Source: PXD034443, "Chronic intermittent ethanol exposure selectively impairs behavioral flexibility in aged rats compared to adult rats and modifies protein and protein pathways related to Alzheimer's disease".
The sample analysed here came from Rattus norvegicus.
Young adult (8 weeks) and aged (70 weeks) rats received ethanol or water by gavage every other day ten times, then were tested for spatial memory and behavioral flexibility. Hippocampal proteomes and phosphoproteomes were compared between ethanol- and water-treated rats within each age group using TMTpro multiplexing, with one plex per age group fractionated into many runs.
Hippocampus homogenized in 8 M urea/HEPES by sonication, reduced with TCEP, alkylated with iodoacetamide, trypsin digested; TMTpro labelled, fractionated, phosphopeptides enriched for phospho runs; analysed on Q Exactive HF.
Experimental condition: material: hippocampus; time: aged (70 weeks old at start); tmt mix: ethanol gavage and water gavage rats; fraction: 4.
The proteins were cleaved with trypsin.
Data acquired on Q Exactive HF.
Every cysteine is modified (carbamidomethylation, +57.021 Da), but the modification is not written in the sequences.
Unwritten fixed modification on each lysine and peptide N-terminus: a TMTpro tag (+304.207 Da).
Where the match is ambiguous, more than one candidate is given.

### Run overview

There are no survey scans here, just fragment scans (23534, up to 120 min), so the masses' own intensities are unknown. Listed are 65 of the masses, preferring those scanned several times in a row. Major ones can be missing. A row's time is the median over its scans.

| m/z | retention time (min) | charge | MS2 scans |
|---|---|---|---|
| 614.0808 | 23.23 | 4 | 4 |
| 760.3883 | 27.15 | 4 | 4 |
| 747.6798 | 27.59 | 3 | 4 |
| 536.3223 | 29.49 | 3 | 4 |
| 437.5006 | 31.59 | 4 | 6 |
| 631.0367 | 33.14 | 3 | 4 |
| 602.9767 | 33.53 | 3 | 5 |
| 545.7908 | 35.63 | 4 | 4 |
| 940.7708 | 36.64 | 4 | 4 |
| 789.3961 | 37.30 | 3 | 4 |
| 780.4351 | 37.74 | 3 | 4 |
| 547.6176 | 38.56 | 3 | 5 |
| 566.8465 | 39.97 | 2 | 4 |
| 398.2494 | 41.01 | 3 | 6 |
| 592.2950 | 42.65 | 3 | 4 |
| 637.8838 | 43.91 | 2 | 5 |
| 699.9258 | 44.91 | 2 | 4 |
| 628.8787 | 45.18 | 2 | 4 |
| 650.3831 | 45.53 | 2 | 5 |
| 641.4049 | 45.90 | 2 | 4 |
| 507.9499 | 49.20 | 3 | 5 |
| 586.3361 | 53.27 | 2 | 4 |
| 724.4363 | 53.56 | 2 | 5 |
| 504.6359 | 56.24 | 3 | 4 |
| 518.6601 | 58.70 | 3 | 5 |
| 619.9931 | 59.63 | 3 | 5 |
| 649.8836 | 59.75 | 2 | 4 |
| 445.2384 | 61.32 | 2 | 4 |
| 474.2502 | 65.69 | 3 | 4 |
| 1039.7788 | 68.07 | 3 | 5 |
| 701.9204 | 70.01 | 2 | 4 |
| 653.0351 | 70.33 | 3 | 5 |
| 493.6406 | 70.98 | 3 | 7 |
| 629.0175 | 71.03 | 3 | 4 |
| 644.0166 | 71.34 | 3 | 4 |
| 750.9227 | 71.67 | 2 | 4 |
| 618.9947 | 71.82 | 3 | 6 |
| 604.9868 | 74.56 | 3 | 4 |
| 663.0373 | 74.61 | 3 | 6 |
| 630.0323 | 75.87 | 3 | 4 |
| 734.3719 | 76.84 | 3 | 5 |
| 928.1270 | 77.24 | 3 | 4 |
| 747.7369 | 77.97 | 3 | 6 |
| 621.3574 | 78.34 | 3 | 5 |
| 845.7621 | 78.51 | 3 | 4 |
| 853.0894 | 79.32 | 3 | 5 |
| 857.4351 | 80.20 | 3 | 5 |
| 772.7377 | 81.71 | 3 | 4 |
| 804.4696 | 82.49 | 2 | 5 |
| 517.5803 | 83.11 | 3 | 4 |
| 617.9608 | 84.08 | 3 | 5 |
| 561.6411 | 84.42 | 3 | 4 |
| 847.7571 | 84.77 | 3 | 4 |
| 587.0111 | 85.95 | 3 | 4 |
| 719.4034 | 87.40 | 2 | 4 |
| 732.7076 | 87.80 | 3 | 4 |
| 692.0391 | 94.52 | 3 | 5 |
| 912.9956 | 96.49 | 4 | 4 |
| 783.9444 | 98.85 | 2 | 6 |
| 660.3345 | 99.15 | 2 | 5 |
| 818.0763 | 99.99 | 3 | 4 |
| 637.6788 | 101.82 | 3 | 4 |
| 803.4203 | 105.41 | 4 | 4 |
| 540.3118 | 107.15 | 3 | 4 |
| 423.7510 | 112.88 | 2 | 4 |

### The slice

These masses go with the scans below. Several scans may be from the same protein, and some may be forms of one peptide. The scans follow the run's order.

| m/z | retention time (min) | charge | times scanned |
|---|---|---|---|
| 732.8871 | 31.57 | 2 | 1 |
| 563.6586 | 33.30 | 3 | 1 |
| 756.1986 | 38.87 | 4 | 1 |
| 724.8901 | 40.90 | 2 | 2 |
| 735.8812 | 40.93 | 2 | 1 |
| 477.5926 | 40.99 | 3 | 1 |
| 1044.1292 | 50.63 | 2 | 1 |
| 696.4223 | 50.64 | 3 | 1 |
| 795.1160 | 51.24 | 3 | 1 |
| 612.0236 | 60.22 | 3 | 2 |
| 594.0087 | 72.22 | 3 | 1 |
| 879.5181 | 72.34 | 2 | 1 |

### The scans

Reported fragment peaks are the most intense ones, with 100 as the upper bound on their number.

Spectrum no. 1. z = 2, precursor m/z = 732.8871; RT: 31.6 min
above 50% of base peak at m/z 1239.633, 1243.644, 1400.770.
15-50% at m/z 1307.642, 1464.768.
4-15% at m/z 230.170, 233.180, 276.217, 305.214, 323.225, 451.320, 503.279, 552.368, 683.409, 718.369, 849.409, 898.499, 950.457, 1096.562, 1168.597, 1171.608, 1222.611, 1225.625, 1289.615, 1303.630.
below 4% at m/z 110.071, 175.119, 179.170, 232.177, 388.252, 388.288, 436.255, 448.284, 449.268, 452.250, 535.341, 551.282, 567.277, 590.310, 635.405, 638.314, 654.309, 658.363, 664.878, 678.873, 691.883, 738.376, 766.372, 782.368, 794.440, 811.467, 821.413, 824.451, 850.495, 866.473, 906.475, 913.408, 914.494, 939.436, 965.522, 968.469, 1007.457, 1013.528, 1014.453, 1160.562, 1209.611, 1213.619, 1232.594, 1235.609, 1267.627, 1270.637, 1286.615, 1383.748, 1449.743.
Match: M[+15.9949]DSQMTK (prob. 0.90)
From: Syntaxin-1B (Stx1b, P61265)
Fragment annotation:
mz,ion
305.214,intact tag
451.320,y1
452.250,b1
503.279,b2-64
535.341,y2-17
552.368,y2
567.277,b2
590.310,b3-64
654.309,b3
683.409,y3
718.369,b4-64
782.368,b4
794.440,y4-17
811.467,y4
849.409,b5-64
898.499,y5
913.408,b5
950.457,b6-64
1013.528,y6
1014.453,b6
1464.768,prec

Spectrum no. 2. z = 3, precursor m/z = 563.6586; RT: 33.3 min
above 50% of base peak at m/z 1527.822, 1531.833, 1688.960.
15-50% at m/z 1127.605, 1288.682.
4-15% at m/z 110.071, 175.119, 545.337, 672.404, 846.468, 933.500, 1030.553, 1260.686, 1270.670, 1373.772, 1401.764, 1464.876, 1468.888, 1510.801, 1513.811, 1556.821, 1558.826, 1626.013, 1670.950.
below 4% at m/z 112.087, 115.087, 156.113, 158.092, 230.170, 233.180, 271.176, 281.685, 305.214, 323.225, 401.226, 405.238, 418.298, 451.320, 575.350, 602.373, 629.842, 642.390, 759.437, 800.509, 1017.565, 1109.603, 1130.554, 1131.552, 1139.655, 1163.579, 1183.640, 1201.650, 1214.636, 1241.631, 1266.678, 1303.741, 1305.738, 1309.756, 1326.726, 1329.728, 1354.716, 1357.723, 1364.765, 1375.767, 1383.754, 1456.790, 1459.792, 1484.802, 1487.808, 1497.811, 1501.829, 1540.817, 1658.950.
Match: TRPPSSSPSSIIR (prob. 0.99)
From: Family with sequence similarity 117, member B (Fam117b, F1M8D5)
Fragment annotation:
mz,ion
112.087,imm(R-17)
158.092,y1-17
175.119,y1
271.176,y2-17
281.685,b2(2+)
305.214,intact tag
545.337,b2-17
575.350,y5
642.390,b3-17
672.404,y6
759.437,y7
846.468,y8
933.500,y9
1017.565,b7
1030.553,y10
1109.603,y11-18
1127.605,y11
1183.640,b9-18
1201.650,b9
1260.686,a10
1266.678,y12-17
1270.670,b10-18
1288.682,b10
1373.772,a11
1383.754,b11-18
1401.764,b11
1497.811,b12-17
1688.960,prec

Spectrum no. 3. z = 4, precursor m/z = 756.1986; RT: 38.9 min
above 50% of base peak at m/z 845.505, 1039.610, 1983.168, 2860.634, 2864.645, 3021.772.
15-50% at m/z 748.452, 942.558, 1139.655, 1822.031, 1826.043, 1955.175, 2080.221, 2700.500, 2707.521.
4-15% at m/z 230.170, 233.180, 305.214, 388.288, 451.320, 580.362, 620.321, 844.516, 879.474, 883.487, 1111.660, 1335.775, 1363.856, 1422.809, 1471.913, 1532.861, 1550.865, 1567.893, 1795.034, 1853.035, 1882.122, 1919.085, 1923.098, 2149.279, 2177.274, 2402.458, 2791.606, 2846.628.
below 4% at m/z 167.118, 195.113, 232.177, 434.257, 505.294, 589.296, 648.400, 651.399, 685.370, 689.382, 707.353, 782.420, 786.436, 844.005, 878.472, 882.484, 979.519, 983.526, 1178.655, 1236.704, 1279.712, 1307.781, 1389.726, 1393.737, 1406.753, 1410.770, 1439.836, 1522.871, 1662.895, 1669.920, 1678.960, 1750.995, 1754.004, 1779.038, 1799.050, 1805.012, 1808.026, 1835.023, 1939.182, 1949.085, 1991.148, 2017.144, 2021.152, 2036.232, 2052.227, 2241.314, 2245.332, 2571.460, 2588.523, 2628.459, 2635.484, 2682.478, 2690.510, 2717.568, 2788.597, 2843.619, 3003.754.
Match: EADSKPVSQKPPPPAEK (prob. 0.99)
From: BAG family molecular chaperone regulator 3 (Bag3, A6IA08)
Fragment annotation:
mz,ion
167.118,internal PP-28
195.113,internal PP
305.214,intact tag
434.257,b1
451.320,y1
505.294,b2
580.362,y2
589.296,internal PPPPAE
620.321,b3
648.400,internal SQK
651.399,y3
707.353,b4
748.452,y4
844.005,y10(2+)
844.516,internal PVSQK
845.505,y5
942.558,y6
1039.610,y7
1111.660,a5
1139.655,b5
1236.704,b6
1307.781,a7
1335.775,b7
1422.809,b8
1471.913,y8
1522.871,a9
1532.861,b9-18
1550.865,b9
1955.175,a10
1983.168,b10
2052.227,a11
2080.221,b11
2149.279,a12
2177.274,b12
2402.458,y14
2571.460,b16
2588.523,y16
3021.772,prec

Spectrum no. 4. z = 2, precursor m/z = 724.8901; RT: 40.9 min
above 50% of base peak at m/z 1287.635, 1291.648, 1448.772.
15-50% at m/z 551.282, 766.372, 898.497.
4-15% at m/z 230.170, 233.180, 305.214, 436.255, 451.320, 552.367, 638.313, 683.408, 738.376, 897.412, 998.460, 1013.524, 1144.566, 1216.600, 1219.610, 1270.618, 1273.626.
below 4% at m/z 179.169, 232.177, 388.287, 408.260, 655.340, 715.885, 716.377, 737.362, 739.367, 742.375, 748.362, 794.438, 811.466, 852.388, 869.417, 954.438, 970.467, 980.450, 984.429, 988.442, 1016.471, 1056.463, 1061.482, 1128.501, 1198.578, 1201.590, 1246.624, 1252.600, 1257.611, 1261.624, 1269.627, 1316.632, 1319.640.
Against scan 1, the neutral mass is about 15.99 Da lighter. Recurring here: that scan's y1, y2, y3, y4, y5 and y6. Shifted by that mass: that scan's b1 to 436.255, b2 to 551.282, b3 to 638.313, b4 to 766.372, b5 to 897.412.
Match: MDSQMTK (prob. 0.99)
From: Syntaxin-1B (Stx1b, P61265)
Fragment annotation:
mz,ion
305.214,intact tag
408.260,a1
436.255,b1
451.320,y1
551.282,b2
552.367,y2
638.313,b3
683.408,y3
715.885,prec-18(2+)
716.377,prec-17(2+)
738.376,a4
748.362,b4-18
766.372,b4
794.438,y4-17
811.466,y4
869.417,a5
897.412,b5
898.497,y5
970.467,a6
980.450,b6-18
998.460,b6
1013.524,y6
1448.772,prec

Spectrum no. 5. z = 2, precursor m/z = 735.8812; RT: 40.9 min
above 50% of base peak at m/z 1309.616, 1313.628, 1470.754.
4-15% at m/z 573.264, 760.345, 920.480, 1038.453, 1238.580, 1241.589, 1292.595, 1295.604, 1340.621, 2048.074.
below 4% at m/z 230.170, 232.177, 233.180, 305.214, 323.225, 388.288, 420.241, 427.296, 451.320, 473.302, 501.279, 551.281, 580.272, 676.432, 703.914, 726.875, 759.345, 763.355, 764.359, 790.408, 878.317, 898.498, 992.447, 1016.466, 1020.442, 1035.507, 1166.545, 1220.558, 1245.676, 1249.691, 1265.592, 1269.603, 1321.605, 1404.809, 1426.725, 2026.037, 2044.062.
Match: MDSQMTK with a sodium ion in place of a proton (+21.982 Da); the site is not settled (prob. 0.30)
From: Syntaxin-1B (Stx1b, P61265), if the peptide is right
Fragment annotation:
mz,ion
305.214,intact tag
451.320,y1
573.264,b2
726.875,prec-18(2+)
898.498,y5
992.447,a6
1020.442,b6
1035.507,y6
1470.754,prec

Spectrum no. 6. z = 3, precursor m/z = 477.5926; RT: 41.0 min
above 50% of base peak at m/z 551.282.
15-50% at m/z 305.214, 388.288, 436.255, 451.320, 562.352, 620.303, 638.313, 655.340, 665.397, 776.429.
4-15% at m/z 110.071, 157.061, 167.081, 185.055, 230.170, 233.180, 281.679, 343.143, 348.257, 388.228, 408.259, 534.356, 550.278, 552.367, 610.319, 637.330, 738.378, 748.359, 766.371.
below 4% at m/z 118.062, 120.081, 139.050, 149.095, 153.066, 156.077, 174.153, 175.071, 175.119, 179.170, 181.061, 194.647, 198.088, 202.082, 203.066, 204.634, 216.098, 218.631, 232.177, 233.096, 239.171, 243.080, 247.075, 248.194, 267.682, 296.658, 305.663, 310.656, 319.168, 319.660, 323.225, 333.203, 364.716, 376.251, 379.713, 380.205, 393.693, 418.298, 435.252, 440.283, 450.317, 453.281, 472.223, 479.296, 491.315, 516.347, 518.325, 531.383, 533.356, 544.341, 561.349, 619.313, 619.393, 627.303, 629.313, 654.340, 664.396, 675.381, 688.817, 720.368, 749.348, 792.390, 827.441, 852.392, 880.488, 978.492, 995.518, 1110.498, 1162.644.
Compared with scan 4, this peptide measures about 18.01 Da lighter. Shared peaks include that scan's b1, b2, b3, b4 and y1. Shifted by that mass: scan 4's y2 to 534.356, y3 to 665.397, y5 to 880.488, y6 to 995.518.
Match: MDSQMT[-18.0106]K (prob. 0.90)
From: Syntaxin-1B (Stx1b, P61265)
Fragment annotation:
mz,ion
175.071,internal DS-28
185.055,internal DS-18
198.088,internal SQ-18
203.066,internal DS
216.098,internal SQ
267.682,y2(2+)
305.214,intact tag
333.203,y3(2+)
343.143,internal QMT[-18.0106]
388.228,y4-18(2+)
408.259,a1
436.255,b1
451.320,y1
516.347,y2-18
534.356,y2
551.282,b2
610.319,a3
620.303,b3-18
638.313,b3
665.397,y3
738.378,a4
748.359,b4-18
749.348,b4-17
766.371,b4
776.429,y4-17
880.488,y5
978.492,y6-17
995.518,y6

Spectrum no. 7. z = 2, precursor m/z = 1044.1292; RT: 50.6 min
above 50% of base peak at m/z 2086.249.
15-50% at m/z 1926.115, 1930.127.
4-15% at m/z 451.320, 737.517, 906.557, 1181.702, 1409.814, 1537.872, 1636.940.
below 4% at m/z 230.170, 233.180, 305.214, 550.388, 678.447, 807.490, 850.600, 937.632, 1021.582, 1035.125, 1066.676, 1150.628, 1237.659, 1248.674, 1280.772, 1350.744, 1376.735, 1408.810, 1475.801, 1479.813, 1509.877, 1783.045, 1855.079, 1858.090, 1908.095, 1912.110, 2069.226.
Match: KLSEDVEQVK (prob. 0.99)
From: Syntaxin-1B (Stx1b, P61265)
Fragment annotation:
mz,ion
305.214,intact tag
451.320,y1
550.388,y2
678.447,y3
737.517,b1
807.490,y4
850.600,b2
906.557,y5
937.632,b3
1021.582,y6
1035.125,prec-18(2+)
1066.676,b4
1150.628,y7
1181.702,b5
1237.659,y8
1280.772,b6
1350.744,y9
1409.814,b7
1509.877,a8
1537.872,b8
1636.940,b9

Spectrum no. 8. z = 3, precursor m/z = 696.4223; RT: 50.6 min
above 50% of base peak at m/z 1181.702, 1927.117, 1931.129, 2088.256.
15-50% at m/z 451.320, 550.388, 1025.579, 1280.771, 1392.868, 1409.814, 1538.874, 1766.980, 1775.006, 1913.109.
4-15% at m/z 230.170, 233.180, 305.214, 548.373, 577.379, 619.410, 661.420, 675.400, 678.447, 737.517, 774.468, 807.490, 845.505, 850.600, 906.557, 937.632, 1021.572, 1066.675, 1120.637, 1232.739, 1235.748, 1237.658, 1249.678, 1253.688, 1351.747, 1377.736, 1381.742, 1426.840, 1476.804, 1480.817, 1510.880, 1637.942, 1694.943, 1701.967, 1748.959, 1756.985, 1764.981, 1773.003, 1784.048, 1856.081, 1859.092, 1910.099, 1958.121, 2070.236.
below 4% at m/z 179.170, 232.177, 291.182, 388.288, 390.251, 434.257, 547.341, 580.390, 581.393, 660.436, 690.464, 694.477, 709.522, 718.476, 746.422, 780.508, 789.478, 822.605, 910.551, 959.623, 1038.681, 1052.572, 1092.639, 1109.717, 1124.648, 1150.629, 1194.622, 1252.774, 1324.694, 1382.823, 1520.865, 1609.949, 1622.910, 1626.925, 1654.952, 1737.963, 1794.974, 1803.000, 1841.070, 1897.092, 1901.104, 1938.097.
The same neutral mass as scan 7, at another charge and at about the same time. The peaks in common include scan 7's b7, y1, y2, y3, y4, y5, y7 and y8.
Match: KLSEDVEQVK (prob. 0.99)
From: Syntaxin-1B (Stx1b, P61265)
Fragment annotation:
mz,ion
305.214,intact tag
451.320,y1
550.388,y2
660.436,y3-18
661.420,y3-17
678.447,y3
709.522,a1
737.517,b1
789.478,y4-18
807.490,y4
822.605,a2
850.600,b2
906.557,y5
937.632,b3
1038.681,a4
1066.675,b4
1150.629,y7
1181.702,b5
1237.658,y8
1252.774,a6
1280.771,b6
1409.814,b7

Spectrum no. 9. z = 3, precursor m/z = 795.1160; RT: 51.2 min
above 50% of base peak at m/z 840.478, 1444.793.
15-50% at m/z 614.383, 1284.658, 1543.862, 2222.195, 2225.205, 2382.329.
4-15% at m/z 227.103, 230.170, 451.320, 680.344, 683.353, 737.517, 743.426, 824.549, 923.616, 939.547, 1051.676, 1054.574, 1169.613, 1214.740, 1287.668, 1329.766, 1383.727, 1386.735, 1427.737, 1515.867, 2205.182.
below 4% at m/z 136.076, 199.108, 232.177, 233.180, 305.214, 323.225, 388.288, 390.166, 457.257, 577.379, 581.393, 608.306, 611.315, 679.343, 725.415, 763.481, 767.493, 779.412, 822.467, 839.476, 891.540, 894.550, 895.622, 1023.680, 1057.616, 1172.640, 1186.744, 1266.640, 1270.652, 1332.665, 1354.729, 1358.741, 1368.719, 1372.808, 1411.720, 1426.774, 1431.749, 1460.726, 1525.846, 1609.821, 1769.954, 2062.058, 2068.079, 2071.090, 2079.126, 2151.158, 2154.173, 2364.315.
Match: KSVQYDDVPEYK (prob. 0.99)
From: CD166 antigen (Alcam, O35112)
Fragment annotation:
mz,ion
136.076,imm(Y)
199.108,internal PE-28
227.103,internal PE
305.214,intact tag
390.166,internal PEY
451.320,y1
614.383,y2
725.415,y3-18
737.517,b1
743.426,y3
822.467,y4-18
824.549,b2
840.478,y4
895.622,a3
923.616,b3
939.547,y5
1023.680,a4
1051.676,b4
1054.574,y6
1186.744,a5
1214.740,b5
1329.766,b6
1332.665,y8
1426.774,b7-18
1444.793,b7
1460.726,y9
1515.867,a8
1525.846,b8-18
1543.862,b8
1769.954,b10

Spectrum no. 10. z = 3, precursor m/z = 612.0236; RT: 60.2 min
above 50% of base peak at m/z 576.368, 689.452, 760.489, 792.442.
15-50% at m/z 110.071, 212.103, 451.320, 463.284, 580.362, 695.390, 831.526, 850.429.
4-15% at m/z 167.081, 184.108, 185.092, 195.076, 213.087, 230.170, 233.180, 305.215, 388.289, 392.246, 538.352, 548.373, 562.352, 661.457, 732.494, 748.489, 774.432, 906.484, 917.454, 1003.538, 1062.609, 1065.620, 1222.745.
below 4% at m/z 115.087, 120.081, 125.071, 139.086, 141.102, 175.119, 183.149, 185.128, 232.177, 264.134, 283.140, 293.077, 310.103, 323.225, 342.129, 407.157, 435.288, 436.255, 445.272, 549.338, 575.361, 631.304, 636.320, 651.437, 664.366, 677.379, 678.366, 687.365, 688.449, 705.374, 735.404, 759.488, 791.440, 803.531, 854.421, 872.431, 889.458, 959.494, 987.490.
Match: SAILAAPNPDEK (prob. 0.99)
From: Syntaxin-1B (Stx1b, P61265)
Fragment annotation:
mz,ion
184.108,internal PN-28
185.092,internal PD-28
185.128,internal AI
212.103,internal PN
213.087,internal PD
283.140,internal APN
305.215,intact tag
342.129,internal PDE
392.246,b1
435.288,a2
445.272,b2-18
451.320,y1
463.284,b2
548.373,a3
562.352,y2-18
576.368,b3
580.362,y2
661.457,a4
677.379,y3-18
678.366,y3-17
689.452,b4
695.390,y3
732.494,a5
760.489,b5
774.432,y4-18
792.442,y4
803.531,a6
831.526,b6
889.458,y5-17
906.484,y5
1003.538,y6

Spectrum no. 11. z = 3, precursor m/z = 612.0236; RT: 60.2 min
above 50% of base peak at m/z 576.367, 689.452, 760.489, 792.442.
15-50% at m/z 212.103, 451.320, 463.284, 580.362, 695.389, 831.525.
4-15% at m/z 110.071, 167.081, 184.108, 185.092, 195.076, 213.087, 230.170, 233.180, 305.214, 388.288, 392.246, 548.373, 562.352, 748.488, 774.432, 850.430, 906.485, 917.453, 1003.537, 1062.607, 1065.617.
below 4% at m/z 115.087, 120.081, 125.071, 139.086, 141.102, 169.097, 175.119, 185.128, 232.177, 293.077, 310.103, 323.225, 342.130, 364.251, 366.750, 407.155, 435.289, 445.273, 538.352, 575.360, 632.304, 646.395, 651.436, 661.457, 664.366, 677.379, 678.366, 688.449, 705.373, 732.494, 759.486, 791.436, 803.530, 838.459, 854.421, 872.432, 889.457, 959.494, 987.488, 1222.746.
The same precursor as scan 10 and at about the same time. Shared peaks include that scan's b5, b6, y1, y2, y3, y4, y5 and y6.
Match: SAILAAPNPDEK (prob. 0.99)
From: Syntaxin-1B (Stx1b, P61265)
Fragment annotation:
mz,ion
141.102,internal AP-28
169.097,internal AP
184.108,internal PN-28
185.092,internal PD-28
185.128,internal AI
212.103,internal PN
213.087,internal PD
305.214,intact tag
342.130,internal PDE
364.251,a1
392.246,b1
435.289,a2
445.273,b2-18
451.320,y1
463.284,b2
548.373,a3
562.352,y2-18
576.367,b3
580.362,y2
661.457,a4
677.379,y3-18
678.366,y3-17
689.452,b4
695.389,y3
732.494,a5
760.489,b5
774.432,y4-18
792.442,y4
803.530,a6
831.525,b6
889.457,y5-17
906.485,y5
1003.537,y6

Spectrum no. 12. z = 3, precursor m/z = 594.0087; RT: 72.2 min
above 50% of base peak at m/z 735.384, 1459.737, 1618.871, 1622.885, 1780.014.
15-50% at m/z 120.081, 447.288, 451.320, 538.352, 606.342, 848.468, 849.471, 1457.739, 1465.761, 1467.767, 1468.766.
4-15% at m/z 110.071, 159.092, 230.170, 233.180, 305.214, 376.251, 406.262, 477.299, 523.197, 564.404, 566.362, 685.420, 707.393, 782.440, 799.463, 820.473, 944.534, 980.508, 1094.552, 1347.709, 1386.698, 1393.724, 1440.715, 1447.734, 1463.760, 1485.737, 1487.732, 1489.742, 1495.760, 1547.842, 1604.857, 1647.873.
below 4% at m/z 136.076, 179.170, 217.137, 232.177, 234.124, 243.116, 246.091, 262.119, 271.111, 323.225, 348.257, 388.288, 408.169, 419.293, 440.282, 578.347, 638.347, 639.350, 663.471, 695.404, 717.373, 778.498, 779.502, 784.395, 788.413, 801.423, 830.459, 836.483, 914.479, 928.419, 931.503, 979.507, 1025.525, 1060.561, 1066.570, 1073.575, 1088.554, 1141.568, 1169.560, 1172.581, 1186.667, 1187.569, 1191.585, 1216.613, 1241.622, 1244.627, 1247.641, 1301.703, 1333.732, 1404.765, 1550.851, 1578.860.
Match: AAFLETEQLK plus a sodium ion in place of a proton (+21.982 Da), site not determined (prob. 0.40)
From: CD166 antigen (Alcam, O35112), if the peptide is right
Fragment annotation:
mz,ion
120.081,imm(F)
305.214,intact tag
348.257,a1
376.251,b1
419.293,a2
447.288,b2
451.320,y1
564.404,y2
566.362,a3
836.483,b5
944.534,y5
1060.561,a7
1073.575,y6
1088.554,b7
1186.667,y7
1216.613,b8
1333.732,y8
1404.765,y9
1780.014,prec

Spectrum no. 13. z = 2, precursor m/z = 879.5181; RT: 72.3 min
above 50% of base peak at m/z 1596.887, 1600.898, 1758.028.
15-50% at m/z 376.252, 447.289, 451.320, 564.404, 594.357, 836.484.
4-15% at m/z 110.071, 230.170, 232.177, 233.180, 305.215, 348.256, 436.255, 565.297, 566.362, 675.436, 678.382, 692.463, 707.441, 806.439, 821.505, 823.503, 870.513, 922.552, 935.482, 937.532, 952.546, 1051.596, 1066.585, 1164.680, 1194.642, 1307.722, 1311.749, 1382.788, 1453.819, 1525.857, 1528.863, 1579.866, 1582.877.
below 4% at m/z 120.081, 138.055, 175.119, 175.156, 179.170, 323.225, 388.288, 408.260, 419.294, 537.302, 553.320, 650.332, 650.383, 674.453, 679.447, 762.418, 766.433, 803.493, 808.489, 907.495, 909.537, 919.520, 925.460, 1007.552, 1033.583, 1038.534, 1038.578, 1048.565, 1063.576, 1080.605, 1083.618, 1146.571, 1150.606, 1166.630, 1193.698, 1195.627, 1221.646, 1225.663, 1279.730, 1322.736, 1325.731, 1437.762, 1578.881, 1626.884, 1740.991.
Match: AAFLETEQLK (prob. 0.99)
From: CD166 antigen (Alcam, O35112)
Fragment annotation:
mz,ion
120.081,imm(F)
305.215,intact tag
348.256,a1
376.252,b1
419.294,a2
447.289,b2
451.320,y1
564.404,y2
566.362,a3
594.357,b3
674.453,y3-18
675.436,y3-17
679.447,a4
692.463,y3
707.441,b4
803.493,y4-18
808.489,a5
821.505,y4
836.484,b5
870.513,prec-18(2+)
909.537,a6
919.520,b6-18
922.552,y5
937.532,b6
1033.583,y6-18
1048.565,b7-18
1051.596,y6
1164.680,y7
1194.642,b8
1279.730,a9
1307.722,b9
1311.749,y8
1382.788,y9
1758.028,prec

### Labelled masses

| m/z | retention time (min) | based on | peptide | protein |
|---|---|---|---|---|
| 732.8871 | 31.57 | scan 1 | M[+15.9949]DSQMTK | Stx1b |
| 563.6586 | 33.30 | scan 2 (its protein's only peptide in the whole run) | TRPPSSSPSSIIR | Fam117b (rests on one peptide) |
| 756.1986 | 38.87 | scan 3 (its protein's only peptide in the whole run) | EADSKPVSQKPPPPAEK | Bag3 (rests on one peptide) |
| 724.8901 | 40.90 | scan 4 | MDSQMTK | Stx1b |
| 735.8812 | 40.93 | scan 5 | MDSQMTK, carrying a sodium ion in place of a proton (+21.982 Da) at an undetermined site (only a guess) | Stx1b, if the peptide is right |
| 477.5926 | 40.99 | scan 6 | MDSQMT[-18.0106]K | Stx1b |
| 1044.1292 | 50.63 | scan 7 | KLSEDVEQVK | Stx1b |
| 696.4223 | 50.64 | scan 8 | KLSEDVEQVK | Stx1b |
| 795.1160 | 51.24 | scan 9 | KSVQYDDVPEYK | Alcam |
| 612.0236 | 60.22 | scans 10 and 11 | SAILAAPNPDEK | Stx1b |
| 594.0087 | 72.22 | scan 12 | AAFLETEQLK with a sodium ion in place of a proton (+21.982 Da); the site is not settled (only a guess) | Alcam, if the peptide is right |
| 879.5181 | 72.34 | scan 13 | AAFLETEQLK | Alcam |

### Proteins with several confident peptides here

- Scans 1, 4, 6, 7, 8, 10 and 11: 3 peptides of Syntaxin-1B (Stx1b, P61265). These scans cover residues 45-54, 58-69 and 182-188 of its 288 residues. Scan 5 may belong here too.
- Scans 9 and 13: 2 peptides of CD166 antigen (Alcam, O35112). These scans cover residues 76-87 and 143-152 of its 583 residues. Scan 12 may belong here too.